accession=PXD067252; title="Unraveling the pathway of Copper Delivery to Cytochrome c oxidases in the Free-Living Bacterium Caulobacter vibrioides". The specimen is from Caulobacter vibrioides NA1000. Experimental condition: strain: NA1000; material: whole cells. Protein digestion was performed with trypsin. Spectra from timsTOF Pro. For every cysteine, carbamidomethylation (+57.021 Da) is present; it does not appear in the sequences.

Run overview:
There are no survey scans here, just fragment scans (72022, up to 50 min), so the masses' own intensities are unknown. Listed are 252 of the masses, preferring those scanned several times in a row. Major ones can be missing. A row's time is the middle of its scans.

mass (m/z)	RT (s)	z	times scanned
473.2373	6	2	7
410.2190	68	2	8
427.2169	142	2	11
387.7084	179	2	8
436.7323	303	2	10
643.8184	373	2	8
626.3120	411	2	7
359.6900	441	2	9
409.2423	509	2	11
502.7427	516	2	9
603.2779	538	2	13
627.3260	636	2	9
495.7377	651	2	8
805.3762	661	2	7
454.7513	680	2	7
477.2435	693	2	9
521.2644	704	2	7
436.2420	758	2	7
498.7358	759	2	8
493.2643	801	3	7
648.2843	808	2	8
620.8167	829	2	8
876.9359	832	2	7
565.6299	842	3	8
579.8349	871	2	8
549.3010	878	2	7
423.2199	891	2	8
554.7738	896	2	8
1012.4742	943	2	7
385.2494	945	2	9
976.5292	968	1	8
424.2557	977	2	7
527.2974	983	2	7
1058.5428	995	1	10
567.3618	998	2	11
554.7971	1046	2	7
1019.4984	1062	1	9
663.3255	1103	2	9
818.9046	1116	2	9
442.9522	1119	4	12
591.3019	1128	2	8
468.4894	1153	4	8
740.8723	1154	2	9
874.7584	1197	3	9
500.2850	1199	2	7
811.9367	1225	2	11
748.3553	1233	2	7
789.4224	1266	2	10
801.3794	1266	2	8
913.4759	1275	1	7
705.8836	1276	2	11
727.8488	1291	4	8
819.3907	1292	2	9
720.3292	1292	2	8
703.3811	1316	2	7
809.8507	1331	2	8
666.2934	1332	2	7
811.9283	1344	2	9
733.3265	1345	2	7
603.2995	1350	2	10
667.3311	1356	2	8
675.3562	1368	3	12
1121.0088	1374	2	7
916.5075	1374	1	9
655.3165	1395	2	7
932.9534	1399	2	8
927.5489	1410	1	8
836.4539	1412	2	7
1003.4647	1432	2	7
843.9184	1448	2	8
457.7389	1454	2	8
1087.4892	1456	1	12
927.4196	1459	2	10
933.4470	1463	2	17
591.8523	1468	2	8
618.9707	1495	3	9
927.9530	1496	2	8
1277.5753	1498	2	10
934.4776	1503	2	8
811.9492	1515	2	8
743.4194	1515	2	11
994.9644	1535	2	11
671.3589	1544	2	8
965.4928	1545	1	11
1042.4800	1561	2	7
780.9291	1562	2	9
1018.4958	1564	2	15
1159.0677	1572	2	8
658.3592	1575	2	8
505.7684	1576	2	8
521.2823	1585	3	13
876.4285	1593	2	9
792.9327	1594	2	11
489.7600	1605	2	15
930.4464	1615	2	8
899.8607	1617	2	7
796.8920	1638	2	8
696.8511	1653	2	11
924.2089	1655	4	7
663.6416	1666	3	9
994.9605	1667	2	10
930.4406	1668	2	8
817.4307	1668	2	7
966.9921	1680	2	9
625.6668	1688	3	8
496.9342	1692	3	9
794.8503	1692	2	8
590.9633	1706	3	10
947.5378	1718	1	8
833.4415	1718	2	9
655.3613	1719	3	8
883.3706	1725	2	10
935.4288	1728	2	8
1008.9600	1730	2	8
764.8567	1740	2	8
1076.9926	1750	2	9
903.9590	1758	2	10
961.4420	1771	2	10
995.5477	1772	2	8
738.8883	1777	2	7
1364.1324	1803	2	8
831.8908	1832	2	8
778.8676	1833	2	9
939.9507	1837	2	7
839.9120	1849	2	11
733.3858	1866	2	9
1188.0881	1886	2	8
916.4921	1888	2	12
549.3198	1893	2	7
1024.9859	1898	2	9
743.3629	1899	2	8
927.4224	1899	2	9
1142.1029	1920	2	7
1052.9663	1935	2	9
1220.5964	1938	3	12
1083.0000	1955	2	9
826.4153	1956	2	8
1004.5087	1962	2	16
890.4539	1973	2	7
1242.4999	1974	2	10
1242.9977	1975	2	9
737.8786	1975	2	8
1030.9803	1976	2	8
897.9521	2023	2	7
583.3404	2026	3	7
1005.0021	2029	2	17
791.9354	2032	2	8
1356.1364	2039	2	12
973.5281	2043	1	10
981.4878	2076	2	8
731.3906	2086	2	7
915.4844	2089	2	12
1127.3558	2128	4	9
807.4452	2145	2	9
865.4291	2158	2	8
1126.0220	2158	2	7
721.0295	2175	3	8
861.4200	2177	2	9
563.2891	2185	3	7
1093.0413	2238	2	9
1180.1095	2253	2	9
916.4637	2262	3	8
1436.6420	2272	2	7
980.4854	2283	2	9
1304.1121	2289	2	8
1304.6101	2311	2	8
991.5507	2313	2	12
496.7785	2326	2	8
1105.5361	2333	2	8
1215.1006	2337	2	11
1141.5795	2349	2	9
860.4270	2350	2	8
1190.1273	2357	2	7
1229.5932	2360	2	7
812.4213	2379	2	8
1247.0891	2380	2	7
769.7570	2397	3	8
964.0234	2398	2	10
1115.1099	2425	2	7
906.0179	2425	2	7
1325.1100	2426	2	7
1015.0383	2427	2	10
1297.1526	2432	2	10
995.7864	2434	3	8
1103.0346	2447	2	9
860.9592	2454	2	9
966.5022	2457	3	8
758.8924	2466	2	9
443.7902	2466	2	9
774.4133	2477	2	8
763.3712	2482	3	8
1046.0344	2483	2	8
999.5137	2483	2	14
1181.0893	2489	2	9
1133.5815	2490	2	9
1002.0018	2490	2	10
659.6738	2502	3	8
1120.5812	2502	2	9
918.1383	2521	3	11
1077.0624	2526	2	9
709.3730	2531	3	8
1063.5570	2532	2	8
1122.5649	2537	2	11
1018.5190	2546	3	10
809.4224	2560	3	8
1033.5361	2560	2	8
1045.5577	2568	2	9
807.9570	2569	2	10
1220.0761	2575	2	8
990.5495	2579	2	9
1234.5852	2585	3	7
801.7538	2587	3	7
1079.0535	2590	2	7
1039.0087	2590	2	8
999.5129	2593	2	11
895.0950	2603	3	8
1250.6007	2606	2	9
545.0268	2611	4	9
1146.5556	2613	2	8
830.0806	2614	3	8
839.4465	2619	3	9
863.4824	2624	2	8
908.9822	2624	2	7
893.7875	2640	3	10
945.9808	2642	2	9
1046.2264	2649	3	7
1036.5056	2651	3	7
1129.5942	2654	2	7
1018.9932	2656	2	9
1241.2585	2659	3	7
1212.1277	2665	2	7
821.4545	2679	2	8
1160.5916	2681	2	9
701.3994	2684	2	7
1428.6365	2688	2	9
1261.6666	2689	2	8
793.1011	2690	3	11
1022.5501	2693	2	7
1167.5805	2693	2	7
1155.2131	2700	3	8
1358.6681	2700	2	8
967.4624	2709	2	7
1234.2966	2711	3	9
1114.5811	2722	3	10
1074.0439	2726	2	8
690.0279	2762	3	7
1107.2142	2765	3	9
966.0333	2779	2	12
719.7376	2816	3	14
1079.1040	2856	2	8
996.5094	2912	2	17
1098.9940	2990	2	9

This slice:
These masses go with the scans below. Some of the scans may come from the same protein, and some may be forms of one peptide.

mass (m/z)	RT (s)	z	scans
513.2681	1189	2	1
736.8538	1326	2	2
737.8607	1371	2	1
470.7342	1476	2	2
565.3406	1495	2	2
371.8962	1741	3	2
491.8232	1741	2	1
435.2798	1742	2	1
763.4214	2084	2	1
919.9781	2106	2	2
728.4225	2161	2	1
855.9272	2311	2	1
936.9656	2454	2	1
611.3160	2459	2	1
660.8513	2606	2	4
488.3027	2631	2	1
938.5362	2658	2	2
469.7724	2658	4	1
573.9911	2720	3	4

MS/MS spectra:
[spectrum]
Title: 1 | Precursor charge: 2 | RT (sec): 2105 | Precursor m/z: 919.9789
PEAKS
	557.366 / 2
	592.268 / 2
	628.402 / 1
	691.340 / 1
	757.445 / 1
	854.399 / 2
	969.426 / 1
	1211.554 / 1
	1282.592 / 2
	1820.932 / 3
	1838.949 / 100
Matched peaks: y6 = 592.268, y7 = 691.340, y8 = 854.399, y9 = 969.426, y11 = 1211.554, y12 = 1282.592, b5 = 557.366, b6 = 628.402, b7 = 757.445, precursor = 1838.949
Peptide: KTLTLAEIDYVSGGSER 0.90
Protein: Killing protein CdzD (cdzD, A0A0H3J1I9)

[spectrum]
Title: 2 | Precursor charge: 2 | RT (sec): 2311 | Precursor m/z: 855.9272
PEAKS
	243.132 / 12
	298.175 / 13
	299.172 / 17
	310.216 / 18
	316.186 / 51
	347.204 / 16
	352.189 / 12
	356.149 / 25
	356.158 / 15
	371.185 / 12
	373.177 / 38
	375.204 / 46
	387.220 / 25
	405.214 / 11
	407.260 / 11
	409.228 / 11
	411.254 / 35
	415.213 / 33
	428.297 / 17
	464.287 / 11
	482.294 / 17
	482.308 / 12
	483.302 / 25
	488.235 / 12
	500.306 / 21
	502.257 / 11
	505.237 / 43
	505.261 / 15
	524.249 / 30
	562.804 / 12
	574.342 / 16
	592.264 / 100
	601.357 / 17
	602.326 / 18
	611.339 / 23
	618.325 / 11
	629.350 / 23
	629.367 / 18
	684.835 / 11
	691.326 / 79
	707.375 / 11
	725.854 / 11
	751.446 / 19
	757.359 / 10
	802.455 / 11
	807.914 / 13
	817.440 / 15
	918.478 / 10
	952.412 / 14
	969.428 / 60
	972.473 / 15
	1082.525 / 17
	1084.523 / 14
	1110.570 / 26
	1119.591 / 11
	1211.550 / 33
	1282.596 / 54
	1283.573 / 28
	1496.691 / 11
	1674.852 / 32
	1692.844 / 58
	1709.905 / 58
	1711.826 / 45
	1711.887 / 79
Compared with scan 1, the neutral mass is about 128.10 Da lighter. The peaks in common include scan 1's y6, y7, y9, y11 and y12. Shifted by that mass: scan 1's b6 to 500.306 (b5 here), b7 to 629.350 (b6 here).
Matched peaks: y5 = 505.237, y6 = 592.264, y7 = 691.326, y9 = 969.428, y10 = 1082.525, y11 = 1211.550, y12 = 1282.596, b3 = 316.186, b5 = 500.306, b6 = 629.350, b10 = 1119.591, y3-H2O = 373.177, y9-NH3 = 952.412, b3-H2O = 298.175, b4-H2O = 411.254, b5-H2O = 482.294, b6-H2O = 611.339, a6 = 601.357
Peptide: TLTLAEIDYVSGGSER 0.99
Protein: Killing protein CdzD (cdzD, A0A0H3J1I9)

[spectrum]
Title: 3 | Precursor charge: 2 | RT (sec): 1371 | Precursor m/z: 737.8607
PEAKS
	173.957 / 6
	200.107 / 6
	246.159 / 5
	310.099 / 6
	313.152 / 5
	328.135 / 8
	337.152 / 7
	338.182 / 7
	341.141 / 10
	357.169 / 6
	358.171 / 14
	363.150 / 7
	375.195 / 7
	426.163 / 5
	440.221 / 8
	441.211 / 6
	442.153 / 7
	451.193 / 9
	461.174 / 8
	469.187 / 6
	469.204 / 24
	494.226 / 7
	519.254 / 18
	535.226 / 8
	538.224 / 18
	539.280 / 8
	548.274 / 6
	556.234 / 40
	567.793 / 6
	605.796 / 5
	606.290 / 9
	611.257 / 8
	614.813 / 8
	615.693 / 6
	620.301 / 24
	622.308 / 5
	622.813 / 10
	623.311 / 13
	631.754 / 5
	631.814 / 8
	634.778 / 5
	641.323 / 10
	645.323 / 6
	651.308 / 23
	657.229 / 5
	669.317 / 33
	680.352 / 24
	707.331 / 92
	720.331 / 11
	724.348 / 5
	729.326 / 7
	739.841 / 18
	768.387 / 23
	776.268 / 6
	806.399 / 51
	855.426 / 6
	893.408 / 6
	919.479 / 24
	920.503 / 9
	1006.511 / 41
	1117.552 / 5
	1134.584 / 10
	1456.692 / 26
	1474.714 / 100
Matched peaks: y2 = 246.159, y3 = 375.195, y5 = 519.254, y6 = 620.301, y7 = 707.331, y8 = 806.399, y9 = 919.479, y10 = 1006.511, y11 = 1134.584, y11^2 = 567.793, y12^2 = 631.814, y13^2 = 680.352, b3 = 341.141, b4 = 469.204, b5 = 556.234, b6 = 669.317, b7 = 768.387, b8 = 855.426, y3-NH3 = 358.171, y11-NH3 = 1117.552, y12-H2O^2 = 622.813, y12-NH3^2 = 623.311, b4-H2O = 451.193, b5-H2O = 538.224, b6-H2O = 651.308, a3 = 313.152, a4 = 441.211, a6 = 641.323, precursor = 1474.714
Peptide: DPQQSIVSTSGEAR 0.99
Protein: TonB-dependent receptor (CCNA_00700, A0A0H3C632)

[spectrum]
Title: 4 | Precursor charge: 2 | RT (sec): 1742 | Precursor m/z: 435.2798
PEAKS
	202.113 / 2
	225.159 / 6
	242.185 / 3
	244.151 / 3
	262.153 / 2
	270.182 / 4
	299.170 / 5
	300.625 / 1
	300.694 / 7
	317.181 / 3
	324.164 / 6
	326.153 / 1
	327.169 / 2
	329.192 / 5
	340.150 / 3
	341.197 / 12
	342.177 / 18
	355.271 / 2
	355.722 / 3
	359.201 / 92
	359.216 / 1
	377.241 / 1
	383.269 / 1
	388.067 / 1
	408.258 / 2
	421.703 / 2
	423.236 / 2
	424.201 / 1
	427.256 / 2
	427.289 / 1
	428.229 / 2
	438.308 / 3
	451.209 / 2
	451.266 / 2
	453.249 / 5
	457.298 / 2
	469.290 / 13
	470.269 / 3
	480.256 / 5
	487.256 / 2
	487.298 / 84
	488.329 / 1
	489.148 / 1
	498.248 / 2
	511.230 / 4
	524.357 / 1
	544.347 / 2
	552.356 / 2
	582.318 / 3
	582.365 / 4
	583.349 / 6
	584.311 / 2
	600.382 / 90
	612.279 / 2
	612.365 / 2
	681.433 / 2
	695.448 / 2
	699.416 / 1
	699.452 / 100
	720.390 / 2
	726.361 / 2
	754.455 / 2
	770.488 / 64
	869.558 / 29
Matched peaks: y2 = 262.153, y3 = 359.201, y4 = 487.298, y4^2 = 244.151, y5 = 600.382, y5^2 = 300.694, y6 = 699.452, y7 = 770.488, b3 = 270.182, b4 = 383.269, b7 = 695.448, y3-H2O = 341.197, y3-NH3 = 342.177, y4-H2O = 469.290, y4-NH3 = 470.269, y5-H2O = 582.365, y5-NH3 = 583.349, y6-H2O = 681.433, y7-NH3^2 = 377.241, a3 = 242.185, a4 = 355.271, precursor = 869.558, internal VIKP = 438.308
Peptide: VAVIKPSR 0.99
Protein: Nitrogen regulatory protein P-II (glnC, A0A0H3C637)

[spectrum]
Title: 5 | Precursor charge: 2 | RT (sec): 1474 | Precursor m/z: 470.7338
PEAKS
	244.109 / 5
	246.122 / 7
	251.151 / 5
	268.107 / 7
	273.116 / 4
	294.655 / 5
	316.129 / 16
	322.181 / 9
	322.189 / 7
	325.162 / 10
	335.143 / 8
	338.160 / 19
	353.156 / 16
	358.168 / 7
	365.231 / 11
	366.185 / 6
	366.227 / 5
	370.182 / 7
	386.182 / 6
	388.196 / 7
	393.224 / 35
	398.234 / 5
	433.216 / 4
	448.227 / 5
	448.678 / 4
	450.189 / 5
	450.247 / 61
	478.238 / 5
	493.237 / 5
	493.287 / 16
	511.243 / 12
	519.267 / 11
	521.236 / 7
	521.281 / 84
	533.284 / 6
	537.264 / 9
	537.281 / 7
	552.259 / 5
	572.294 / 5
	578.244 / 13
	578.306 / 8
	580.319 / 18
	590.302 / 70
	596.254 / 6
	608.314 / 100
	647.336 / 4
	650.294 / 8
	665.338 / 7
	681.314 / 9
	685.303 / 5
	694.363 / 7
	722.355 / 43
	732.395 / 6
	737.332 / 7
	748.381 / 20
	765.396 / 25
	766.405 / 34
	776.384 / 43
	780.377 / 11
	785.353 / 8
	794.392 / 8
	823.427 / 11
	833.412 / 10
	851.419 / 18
Matched peaks: y7 = 685.303, b4 = 393.224, b5 = 450.247, b6 = 521.281, b7 = 608.314, b8 = 794.392, b9 = 851.419, y8-H2O = 780.377, b7-H2O = 590.302, b8-H2O = 776.384, b9-H2O = 833.412, a4 = 365.231, a6 = 493.287, a7 = 580.319, internal WG = 244.109, internal IH = 251.151, internal AIH = 322.189, internal HGAS = 353.156
Peptide: AAIHGASWGA 0.99
Protein: Killing protein CdzD (cdzD, A0A0H3J1I9)

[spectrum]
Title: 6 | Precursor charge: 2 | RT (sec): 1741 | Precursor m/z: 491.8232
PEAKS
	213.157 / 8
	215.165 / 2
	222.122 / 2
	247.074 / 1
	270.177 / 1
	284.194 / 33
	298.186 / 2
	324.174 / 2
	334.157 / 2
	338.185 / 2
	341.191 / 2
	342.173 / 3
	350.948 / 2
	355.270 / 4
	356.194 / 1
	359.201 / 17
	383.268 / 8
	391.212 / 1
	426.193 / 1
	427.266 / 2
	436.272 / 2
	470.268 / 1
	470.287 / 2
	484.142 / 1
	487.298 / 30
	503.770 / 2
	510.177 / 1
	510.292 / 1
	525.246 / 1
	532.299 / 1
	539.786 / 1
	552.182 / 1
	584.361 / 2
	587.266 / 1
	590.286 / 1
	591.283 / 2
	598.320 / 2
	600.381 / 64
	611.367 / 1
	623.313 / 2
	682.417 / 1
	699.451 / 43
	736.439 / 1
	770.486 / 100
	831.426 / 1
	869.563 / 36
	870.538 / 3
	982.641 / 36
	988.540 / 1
Relative to scan 4, this peptide measures about 113.09 Da heavier. Recurring here: scan 4's y3, y4, y5, y6 and y7. Shifted by that mass: that scan's b3 to 383.268 (b4 here).
Matched peaks: y3 = 359.201, y4 = 487.298, y5 = 600.381, y6 = 699.451, y7 = 770.486, y8 = 869.563, b2 = 213.157, b3 = 284.194, b4 = 383.268, y3-H2O = 341.191, y3-NH3 = 342.173, y4-NH3 = 470.268, y6-NH3 = 682.417, a4 = 355.270, precursor = 982.641
Peptide: IVAVIKPSR 0.99
Protein: Nitrogen regulatory protein P-II (glnC, A0A0H3C637)

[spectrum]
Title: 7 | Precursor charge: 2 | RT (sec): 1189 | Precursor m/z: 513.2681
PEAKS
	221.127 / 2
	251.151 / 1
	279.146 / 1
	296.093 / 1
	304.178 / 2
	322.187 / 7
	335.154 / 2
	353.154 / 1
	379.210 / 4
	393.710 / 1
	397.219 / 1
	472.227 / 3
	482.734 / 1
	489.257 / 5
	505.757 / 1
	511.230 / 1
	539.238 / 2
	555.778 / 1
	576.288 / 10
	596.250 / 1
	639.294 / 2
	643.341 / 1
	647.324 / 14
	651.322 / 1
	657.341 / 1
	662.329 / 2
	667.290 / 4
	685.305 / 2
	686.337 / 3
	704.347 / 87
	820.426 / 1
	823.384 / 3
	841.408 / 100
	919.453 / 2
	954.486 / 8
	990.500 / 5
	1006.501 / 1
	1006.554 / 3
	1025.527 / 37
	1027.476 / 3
Matched peaks: y4 = 489.257, y5 = 576.288, y6 = 647.324, y7 = 704.347, y8 = 841.408, y9 = 954.486, b3 = 322.187, b4 = 379.210, y4-NH3 = 472.227, y7-H2O = 686.337, b3-H2O = 304.178, precursor = 1025.527, internal IH = 251.151, internal HGAS = 353.154
Peptide: AIHGASWGAR 0.99
Protein: Killing protein CdzD (cdzD, A0A0H3J1I9)

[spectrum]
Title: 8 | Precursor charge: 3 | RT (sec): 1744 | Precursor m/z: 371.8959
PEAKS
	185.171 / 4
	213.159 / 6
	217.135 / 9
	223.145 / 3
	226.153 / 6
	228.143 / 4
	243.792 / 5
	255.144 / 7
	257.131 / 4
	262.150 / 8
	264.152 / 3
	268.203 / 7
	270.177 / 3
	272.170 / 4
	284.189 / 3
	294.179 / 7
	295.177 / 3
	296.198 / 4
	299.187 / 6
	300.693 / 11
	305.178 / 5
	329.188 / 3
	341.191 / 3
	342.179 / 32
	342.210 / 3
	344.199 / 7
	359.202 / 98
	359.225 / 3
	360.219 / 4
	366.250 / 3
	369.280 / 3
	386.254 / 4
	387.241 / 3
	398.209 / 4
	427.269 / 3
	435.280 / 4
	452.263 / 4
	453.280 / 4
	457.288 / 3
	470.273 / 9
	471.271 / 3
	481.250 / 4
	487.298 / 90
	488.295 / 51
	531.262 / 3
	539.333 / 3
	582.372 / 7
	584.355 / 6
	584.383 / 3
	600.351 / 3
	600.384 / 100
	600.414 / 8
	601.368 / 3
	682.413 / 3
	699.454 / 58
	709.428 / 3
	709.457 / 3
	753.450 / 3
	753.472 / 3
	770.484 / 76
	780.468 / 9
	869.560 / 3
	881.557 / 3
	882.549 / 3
Compared with scan 6, this peptide measures about 131.03 Da heavier. Shared peaks include scan 6's y3, y4, y5, y6, y7 and y8. Shifted by that mass: that scan's b2 to 344.199 (b3 here).
Matched peaks: y2 = 262.150, y3 = 359.202, y4 = 487.298, y5 = 600.384, y5^2 = 300.693, y6 = 699.454, y7 = 770.484, y8 = 869.560, y8^2 = 435.280, b3 = 344.199, y3-H2O = 341.191, y3-NH3 = 342.179, y4-NH3 = 470.273, y5-H2O = 582.372, y6-NH3 = 682.413, a2 = 217.135, internal IV = 213.159, internal KP = 226.153
Peptide: MIVAVIKPSR 0.90
Protein: Nitrogen regulatory protein P-II (glnC, A0A0H3C637)

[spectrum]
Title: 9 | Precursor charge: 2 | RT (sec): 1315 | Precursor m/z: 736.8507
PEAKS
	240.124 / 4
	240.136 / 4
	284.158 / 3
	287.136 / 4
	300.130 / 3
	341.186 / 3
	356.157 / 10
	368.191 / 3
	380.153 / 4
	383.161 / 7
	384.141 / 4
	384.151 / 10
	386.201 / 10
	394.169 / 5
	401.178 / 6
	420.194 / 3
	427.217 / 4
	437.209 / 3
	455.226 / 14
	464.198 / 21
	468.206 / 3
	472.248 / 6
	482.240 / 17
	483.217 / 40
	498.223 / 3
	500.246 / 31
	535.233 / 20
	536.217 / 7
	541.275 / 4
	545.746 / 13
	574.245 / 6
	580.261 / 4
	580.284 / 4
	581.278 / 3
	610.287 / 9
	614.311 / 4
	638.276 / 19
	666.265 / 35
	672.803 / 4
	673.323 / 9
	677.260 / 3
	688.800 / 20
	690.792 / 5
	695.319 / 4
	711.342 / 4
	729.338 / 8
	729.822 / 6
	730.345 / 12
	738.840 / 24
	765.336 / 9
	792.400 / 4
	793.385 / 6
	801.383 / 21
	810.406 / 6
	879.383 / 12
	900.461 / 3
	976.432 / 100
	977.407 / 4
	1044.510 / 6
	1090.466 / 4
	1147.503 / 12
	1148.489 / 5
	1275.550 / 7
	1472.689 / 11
Matched peaks: y7 = 730.345, y8 = 801.383, y9 = 900.461, y11 = 1044.510, b5-H2O = 498.223, precursor = 1472.689
Peptide: GLEESGVAPDSAANR 0.90
Protein: TonB-dependent receptor (CCNA_00700, A0A0H3C632)

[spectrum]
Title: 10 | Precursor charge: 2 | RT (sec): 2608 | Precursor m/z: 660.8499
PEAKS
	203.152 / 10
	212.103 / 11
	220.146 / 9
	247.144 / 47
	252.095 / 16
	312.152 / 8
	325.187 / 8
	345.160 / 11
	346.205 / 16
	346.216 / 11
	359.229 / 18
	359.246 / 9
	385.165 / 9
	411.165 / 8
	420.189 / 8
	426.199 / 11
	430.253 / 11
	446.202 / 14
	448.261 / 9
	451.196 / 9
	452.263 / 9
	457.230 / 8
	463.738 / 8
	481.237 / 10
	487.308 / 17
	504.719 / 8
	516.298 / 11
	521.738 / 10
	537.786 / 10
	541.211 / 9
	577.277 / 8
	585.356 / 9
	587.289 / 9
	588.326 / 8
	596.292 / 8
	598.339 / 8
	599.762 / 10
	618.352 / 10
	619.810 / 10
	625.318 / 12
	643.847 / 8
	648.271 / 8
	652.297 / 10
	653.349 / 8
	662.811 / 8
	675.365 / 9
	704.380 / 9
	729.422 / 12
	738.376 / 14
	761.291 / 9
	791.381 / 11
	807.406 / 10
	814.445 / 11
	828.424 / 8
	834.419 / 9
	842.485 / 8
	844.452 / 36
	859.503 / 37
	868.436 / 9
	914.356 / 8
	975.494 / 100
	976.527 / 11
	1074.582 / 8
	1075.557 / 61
Matched peaks: y3 = 359.246, y4 = 487.308, y6 = 729.422, y7 = 844.452, y8 = 975.494, y9 = 1074.582, y9^2 = 537.786, b2 = 247.144, b3 = 346.216, b7 = 834.419, y5-H2O = 598.339
Peptide: VFVMDLEQALR 0.99
Protein: Nitrogen regulatory protein P-II (glnC, A0A0H3C637)

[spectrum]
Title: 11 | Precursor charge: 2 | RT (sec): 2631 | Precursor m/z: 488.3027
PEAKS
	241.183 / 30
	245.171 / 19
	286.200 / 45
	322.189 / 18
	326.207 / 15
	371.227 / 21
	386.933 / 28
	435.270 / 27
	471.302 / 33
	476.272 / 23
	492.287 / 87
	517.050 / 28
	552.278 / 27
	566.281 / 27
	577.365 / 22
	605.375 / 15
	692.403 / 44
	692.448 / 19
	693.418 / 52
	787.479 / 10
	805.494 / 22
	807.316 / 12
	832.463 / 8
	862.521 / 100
Matched peaks: y2 = 322.189, y3 = 435.270, y4 = 492.287, y5 = 605.375, y6 = 692.403, y7 = 805.494, y8 = 862.521, b4 = 371.227, y7-H2O = 787.479
Peptide: LGLSLGLFR 0.99
Protein: TonB-dependent receptor (CCNA_00700, A0A0H3C632)

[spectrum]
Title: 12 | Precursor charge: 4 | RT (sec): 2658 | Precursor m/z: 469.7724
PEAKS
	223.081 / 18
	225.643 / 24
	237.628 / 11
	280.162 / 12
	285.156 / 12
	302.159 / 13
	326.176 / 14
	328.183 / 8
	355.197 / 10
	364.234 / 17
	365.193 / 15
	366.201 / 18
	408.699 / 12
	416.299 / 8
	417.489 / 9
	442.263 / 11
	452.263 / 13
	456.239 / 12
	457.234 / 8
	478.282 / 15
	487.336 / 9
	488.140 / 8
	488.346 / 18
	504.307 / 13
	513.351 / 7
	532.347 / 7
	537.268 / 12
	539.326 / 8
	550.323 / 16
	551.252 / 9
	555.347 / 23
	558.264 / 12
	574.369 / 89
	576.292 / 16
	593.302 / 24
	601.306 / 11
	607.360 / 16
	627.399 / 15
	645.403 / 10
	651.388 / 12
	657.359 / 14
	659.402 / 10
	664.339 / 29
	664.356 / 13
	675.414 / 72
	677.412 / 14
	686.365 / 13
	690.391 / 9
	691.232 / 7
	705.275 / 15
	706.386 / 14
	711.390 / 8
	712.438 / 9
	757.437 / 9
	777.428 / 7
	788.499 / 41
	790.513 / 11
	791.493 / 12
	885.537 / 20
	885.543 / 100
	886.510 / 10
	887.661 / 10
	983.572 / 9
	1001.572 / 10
Matched peaks: y3 = 416.299, y4 = 487.336, y5 = 574.369, y6 = 675.414, y7 = 788.499, y8 = 885.543, y10^2 = 550.323, b4 = 365.193, b5 = 478.282, b6 = 593.302, b7 = 664.339, b8 = 777.428, b14-H2O^2 = 686.365
Peptide: AHGVIDAIVDPLTSALKR 0.99
Protein: Arginine biosynthesis bifunctional protein ArgJ (argJ, A0A0H3CE38)

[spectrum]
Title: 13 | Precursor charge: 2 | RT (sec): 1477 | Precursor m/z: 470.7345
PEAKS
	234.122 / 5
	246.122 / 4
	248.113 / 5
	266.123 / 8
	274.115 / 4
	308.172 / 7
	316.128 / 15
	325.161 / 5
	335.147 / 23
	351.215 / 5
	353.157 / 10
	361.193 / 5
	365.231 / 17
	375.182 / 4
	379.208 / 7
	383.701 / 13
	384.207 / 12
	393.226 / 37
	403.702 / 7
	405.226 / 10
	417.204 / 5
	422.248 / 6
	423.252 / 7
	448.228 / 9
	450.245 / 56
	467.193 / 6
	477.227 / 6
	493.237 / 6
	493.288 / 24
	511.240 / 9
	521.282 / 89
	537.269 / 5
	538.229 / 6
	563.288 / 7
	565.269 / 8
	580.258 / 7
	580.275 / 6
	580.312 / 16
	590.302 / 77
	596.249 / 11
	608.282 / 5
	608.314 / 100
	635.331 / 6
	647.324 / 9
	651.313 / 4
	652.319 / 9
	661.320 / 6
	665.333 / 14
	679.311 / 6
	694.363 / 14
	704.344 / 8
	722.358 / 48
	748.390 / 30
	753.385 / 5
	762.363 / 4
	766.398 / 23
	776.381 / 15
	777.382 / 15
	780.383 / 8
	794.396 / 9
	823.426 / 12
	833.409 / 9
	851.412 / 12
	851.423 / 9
Same precursor as scan 5 and at about the same time. The peaks in common include scan 5's b4, b5, b6, b7, b8 and b9.
Matched peaks: b4 = 393.226, b5 = 450.245, b6 = 521.282, b7 = 608.314, b8 = 794.396, b9 = 851.412, y8-H2O = 780.383, b7-H2O = 590.302, b8-H2O = 776.381, b9-H2O = 833.409, b9-H2O^2 = 417.204, a4 = 365.231, a5 = 422.248, a6 = 493.288, a8 = 766.398, internal HGA = 266.123, internal IHG = 308.172, internal HGAS = 353.157, internal AIHG = 379.208
Peptide: AAIHGASWGA 0.98
Protein: Killing protein CdzD (cdzD, A0A0H3J1I9)

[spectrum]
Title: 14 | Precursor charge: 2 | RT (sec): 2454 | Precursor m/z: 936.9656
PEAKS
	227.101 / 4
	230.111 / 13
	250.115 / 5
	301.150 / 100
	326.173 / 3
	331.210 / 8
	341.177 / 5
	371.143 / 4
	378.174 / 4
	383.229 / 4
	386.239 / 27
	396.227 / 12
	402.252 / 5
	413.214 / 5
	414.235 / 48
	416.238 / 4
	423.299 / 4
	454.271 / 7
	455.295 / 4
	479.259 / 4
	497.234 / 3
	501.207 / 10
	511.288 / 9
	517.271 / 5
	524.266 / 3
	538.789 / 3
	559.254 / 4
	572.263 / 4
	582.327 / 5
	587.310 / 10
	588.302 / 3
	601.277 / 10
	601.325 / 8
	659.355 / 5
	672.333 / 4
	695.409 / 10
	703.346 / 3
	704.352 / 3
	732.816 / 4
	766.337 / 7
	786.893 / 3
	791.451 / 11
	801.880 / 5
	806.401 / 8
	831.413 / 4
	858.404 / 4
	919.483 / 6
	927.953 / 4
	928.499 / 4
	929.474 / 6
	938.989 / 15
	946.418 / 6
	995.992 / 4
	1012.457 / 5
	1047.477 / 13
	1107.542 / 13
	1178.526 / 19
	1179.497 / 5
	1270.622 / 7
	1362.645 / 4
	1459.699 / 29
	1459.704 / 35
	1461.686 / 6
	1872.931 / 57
Matched peaks: y3 = 331.210, y4 = 402.252, y5 = 517.271, y6 = 703.346, y7 = 831.413, y9 = 1047.477, y10 = 1178.526, y12 = 1362.645, y13 = 1459.699, y14^2 = 786.893, b2 = 230.111, b3 = 301.150, b4 = 414.235, b5 = 511.288, b6 = 582.327, b7 = 695.409, b4-H2O = 396.227, a4 = 386.239, precursor-H2O^2 = 927.953, precursor = 1872.931, internal QWDA = 501.207
Peptide: TQALPAIMTDQWDAGVR 0.99
Protein: TonB-dependent receptor (CCNA_00700, A0A0H3C632)

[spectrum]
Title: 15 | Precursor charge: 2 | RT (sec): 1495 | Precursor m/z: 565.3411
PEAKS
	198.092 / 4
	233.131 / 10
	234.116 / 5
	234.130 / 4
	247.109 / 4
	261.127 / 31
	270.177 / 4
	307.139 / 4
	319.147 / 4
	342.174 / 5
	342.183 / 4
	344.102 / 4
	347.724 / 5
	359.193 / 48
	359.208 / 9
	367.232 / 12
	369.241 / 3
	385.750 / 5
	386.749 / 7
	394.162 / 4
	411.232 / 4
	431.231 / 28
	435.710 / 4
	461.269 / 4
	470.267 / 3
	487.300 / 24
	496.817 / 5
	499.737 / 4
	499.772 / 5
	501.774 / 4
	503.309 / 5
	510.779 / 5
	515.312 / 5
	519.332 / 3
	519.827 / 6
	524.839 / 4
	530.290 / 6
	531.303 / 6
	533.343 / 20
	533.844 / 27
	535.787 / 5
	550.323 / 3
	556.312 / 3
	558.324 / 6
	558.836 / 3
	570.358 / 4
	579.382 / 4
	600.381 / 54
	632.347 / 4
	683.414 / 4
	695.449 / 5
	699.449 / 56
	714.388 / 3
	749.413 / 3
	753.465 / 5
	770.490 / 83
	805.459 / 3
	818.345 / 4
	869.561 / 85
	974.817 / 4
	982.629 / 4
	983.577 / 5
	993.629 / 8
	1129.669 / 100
Relative to scan 8, the neutral mass is about 16.00 Da heavier. Shared peaks include scan 8's y3, y4, y5, y6, y7 and y8.
Matched peaks: y3 = 359.208, y4 = 487.300, y5 = 600.381, y6 = 699.449, y7 = 770.490, y7^2 = 385.750, y8 = 869.561, y9 = 982.629, b2 = 261.127, b4 = 431.231, y3-NH3 = 342.174, y4-NH3 = 470.267, b3-H2O = 342.183, b4-CH4SO = 367.232, b7-H2O = 753.465, a2 = 233.131, precursor-CH4SO^2 = 533.343
Peptide: M[+15.9949]IVAVIKPSR 0.99
Protein: Nitrogen regulatory protein P-II (glnC, A0A0H3C637)

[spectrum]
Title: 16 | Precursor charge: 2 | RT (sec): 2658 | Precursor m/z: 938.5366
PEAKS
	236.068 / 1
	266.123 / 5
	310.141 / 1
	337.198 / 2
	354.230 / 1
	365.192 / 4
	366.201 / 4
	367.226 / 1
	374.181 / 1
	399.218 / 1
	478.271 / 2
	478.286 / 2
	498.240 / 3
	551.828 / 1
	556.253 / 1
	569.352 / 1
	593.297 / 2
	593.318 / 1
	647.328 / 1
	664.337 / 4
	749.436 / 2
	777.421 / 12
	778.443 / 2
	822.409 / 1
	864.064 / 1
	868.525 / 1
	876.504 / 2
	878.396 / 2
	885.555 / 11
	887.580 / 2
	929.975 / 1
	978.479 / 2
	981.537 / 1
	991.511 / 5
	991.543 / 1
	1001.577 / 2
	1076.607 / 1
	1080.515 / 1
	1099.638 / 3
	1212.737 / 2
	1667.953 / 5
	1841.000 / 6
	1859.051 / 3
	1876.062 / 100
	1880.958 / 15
Same neutral mass as scan 12, in a different charge state and at about the same time. Shared peaks include scan 12's b4, b5, b6, b7, b8 and y8.
Matched peaks: y8 = 885.555, y10 = 1099.638, y11 = 1212.737, y16 = 1667.953, b3 = 266.123, b4 = 365.192, b5 = 478.271, b6 = 593.297, b7 = 664.337, b8 = 777.421, b9 = 876.504, b10 = 991.511, y8-NH3 = 868.525, a4 = 337.198, precursor = 1876.062
Peptide: AHGVIDAIVDPLTSALKR 0.99
Protein: Arginine biosynthesis bifunctional protein ArgJ (argJ, A0A0H3CE38)

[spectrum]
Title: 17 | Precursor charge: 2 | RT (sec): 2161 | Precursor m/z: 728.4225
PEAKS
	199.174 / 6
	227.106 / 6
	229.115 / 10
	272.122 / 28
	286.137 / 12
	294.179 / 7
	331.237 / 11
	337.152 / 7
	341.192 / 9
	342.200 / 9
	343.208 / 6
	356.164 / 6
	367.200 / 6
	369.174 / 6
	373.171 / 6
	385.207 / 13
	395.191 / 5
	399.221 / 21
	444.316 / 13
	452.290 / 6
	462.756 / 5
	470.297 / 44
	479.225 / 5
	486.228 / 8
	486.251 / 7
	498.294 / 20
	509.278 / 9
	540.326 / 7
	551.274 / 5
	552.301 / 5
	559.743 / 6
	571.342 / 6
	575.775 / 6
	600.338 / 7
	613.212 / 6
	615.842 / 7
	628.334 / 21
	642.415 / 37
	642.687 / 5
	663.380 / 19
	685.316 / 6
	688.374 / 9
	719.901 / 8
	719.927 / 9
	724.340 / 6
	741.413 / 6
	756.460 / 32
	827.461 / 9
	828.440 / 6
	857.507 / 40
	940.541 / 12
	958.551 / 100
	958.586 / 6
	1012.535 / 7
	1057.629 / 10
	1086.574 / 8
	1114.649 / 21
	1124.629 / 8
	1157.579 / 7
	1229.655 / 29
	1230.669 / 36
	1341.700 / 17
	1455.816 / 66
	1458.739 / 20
Matched peaks: y3 = 331.237, y4 = 444.316, y6 = 642.415, y7 = 756.460, y8 = 857.507, y9 = 958.551, y10 = 1057.629, y11 = 1114.649, y12 = 1229.655, b3 = 342.200, b4 = 399.221, b5 = 498.294, b10 = 1012.535, y9-H2O = 940.541, y13-NH3^2 = 663.380, a5 = 470.297, precursor-NH3^2 = 719.901, internal DGV = 272.122, internal IDG = 286.137, internal DGVT = 373.171, internal IDGV = 385.207, y12 13C = 1230.669
Peptide: LIDGVTTNPTLIAK 0.99
Protein: Probable transaldolase (tal, B8H6D3)

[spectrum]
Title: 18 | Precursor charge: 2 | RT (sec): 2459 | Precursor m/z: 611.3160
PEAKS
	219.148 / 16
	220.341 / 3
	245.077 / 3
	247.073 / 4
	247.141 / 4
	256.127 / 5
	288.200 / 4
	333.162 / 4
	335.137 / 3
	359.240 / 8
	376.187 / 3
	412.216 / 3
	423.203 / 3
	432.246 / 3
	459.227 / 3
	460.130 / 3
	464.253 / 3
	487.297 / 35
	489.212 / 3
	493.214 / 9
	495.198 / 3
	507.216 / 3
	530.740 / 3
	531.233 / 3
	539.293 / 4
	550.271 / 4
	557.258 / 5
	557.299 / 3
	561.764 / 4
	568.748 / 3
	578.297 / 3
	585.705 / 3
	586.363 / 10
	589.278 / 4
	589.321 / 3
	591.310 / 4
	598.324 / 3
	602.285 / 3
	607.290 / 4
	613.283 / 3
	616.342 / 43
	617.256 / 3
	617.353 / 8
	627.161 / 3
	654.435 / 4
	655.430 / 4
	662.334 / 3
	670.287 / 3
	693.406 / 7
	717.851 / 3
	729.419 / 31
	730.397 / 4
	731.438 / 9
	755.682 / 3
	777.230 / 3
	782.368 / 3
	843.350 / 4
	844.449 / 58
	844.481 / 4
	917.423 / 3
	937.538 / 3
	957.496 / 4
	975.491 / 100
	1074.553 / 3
Against scan 10, this peptide measures about 99.07 Da lighter. Shared peaks include that scan's y3, y4, y6, y7 and y8. Moved by the same mass: that scan's b3 to 247.141 (b2 here).
Matched peaks: y2 = 288.200, y3 = 359.240, y4 = 487.297, y5 = 616.342, y6 = 729.419, y7 = 844.449, y8 = 975.491, y9 = 1074.553, b2 = 247.141, b4 = 493.214, y5-H2O = 598.324, y8-H2O = 957.496, b8-NH3 = 917.423, a2 = 219.148, internal MD = 247.073, internal VMDL = 459.227
Peptide: FVMDLEQALR 0.99
Protein: Nitrogen regulatory protein P-II (glnC, A0A0H3C637)

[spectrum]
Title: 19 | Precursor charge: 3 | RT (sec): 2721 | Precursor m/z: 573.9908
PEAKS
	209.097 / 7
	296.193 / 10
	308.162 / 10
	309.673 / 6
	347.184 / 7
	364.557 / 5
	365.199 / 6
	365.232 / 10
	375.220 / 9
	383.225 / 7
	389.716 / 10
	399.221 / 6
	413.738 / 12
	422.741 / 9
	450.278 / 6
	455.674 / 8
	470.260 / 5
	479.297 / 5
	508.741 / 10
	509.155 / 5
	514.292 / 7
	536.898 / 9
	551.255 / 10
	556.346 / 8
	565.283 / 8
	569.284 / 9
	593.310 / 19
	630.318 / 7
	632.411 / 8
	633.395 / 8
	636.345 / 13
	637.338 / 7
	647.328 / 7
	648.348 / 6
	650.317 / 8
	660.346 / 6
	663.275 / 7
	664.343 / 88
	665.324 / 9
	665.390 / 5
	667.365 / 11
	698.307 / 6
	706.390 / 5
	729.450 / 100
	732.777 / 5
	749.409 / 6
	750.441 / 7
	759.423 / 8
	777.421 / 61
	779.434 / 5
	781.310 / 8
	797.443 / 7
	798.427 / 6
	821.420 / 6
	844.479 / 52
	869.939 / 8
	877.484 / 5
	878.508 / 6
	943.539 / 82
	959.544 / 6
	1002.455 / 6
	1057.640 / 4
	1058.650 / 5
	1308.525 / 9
Compared with scan 16, this peptide measures about 156.11 Da lighter. Shared peaks include scan 16's b4, b6, b7 and b8. Shifted by that mass: that scan's y8 to 729.450 (y7 here), y10 to 943.539 (y9 here).
Matched peaks: y7 = 729.450, y7^2 = 365.232, y8 = 844.479, y8^2 = 422.741, y9 = 943.539, b4 = 365.199, b6 = 593.310, b7 = 664.343, b8 = 777.421, y8-H2O^2 = 413.738, b4-H2O = 347.184, b8-H2O = 759.423, a7 = 636.345, internal PLTSA = 470.260
Peptide: AHGVIDAIVDPLTSALK 0.90
Protein: Arginine biosynthesis bifunctional protein ArgJ (argJ, A0A0H3CE38)

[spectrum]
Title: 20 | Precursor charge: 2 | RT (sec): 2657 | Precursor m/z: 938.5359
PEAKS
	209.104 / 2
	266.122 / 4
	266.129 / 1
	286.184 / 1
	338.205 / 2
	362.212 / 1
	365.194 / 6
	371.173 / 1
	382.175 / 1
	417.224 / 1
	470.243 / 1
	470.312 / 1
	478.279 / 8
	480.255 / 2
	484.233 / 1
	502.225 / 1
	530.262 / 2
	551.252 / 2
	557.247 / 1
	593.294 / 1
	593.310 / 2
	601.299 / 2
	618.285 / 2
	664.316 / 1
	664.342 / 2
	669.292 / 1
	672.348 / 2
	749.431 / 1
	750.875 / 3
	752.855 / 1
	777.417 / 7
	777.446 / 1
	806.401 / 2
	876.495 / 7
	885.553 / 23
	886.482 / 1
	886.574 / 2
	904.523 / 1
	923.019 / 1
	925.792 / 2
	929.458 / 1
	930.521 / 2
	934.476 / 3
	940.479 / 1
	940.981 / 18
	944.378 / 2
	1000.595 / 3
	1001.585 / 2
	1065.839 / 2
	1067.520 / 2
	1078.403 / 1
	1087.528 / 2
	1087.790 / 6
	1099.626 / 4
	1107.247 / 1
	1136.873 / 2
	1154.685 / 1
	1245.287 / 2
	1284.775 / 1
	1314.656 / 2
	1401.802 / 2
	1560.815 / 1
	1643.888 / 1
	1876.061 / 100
The same precursor as scan 16 and at about the same time. Recurring here: scan 16's b3, b4, b5, b6, b7, b8, b9 and y8.
Matched peaks: y8 = 885.553, y9 = 1000.595, b2 = 209.104, b3 = 266.122, b4 = 365.194, b5 = 478.279, b6 = 593.310, b7 = 664.342, b8 = 777.417, b9 = 876.495, y2-NH3 = 286.184, y4-NH3 = 470.312, a8 = 749.431, precursor = 1876.061
Peptide: AHGVIDAIVDPLTSALKR 0.99
Protein: Arginine biosynthesis bifunctional protein ArgJ (argJ, A0A0H3CE38)

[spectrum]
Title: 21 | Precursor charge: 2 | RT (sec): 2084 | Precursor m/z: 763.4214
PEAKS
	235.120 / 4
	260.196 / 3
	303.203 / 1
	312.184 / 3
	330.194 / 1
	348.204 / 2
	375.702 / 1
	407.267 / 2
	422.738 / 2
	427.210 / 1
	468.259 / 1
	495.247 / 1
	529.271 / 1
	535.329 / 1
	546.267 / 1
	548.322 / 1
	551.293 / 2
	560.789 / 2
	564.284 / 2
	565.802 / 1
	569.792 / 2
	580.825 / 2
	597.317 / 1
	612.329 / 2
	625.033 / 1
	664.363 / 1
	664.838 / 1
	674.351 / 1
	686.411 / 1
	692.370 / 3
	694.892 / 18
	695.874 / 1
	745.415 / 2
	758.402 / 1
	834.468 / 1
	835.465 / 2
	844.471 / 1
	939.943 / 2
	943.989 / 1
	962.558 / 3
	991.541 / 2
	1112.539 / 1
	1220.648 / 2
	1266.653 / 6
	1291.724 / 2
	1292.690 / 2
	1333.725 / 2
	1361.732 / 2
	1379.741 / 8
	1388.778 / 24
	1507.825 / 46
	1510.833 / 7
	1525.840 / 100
Matched peaks: y2 = 260.196, y3 = 407.267, y4 = 535.329, y5 = 664.363, y7 = 834.468, y8 = 962.558, y11 = 1291.724, y12 = 1388.778, y12^2 = 694.892, b2 = 235.120, b3 = 348.204, b5 = 564.284, b6 = 692.370, b11 = 1266.653, b12 = 1379.741, y10-H2O^2 = 580.825, b3-H2O = 330.194, b5-H2O = 546.267, b6-H2O = 674.351, b8-H2O = 844.471, b8-H2O^2 = 422.738, b10-H2O^2 = 551.293, b12-H2O = 1361.732, precursor = 1525.840
Peptide: HPLTDKGLEQFLK 0.99
Protein: Probable transaldolase (tal, B8H6D3)

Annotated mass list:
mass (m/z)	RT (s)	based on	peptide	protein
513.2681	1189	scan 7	AIHGASWGAR	cdzD
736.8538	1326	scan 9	GLEESGVAPDSAANR	TonB-dependent receptor (A0A0H3C632)
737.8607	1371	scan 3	DPQQSIVSTSGEAR	TonB-dependent receptor (A0A0H3C632)
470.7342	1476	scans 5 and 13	AAIHGASWGA	cdzD
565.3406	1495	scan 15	M[+15.9949]IVAVIKPSR	glnC
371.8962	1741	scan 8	MIVAVIKPSR	glnC
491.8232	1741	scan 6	IVAVIKPSR	glnC
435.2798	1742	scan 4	VAVIKPSR	glnC
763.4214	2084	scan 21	HPLTDKGLEQFLK	tal
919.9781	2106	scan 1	KTLTLAEIDYVSGGSER	cdzD
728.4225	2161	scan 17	LIDGVTTNPTLIAK	tal
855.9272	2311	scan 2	TLTLAEIDYVSGGSER	cdzD
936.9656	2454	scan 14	TQALPAIMTDQWDAGVR	TonB-dependent receptor (A0A0H3C632)
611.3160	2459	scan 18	FVMDLEQALR	glnC
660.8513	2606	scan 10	VFVMDLEQALR	glnC
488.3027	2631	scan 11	LGLSLGLFR	TonB-dependent receptor (A0A0H3C632)
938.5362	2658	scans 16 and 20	AHGVIDAIVDPLTSALKR	argJ
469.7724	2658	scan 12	AHGVIDAIVDPLTSALKR	argJ
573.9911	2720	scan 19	AHGVIDAIVDPLTSALK	argJ

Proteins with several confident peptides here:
- Scans 1, 2, 5, 7 and 13: 4 peptides of Killing protein CdzD (cdzD, A0A0H3J1I9). These scans cover residues 2-18 and 39-49 of its 84 residues.
- Scans 3, 9, 11 and 14: 4 peptides of TonB-dependent receptor (CCNA_00700, A0A0H3C632). These scans cover residues 247-255, 284-297 and 428-459 of its 641 residues.
- Scans 4, 6, 8, 10, 15 and 18: 5 peptides of Nitrogen regulatory protein P-II (glnC, A0A0H3C637). These scans cover residues 3-12 and 91-101 of its 114 residues.
- Scans 12, 16, 19 and 20: 2 peptides of Arginine biosynthesis bifunctional protein ArgJ (argJ, A0A0H3CE38). These scans cover residues 23-40 of its 481 residues.
- Scans 17 and 21: 2 peptides of Probable transaldolase (tal, B8H6D3). These scans cover residues 21-34 and 195-207 of its 217 residues.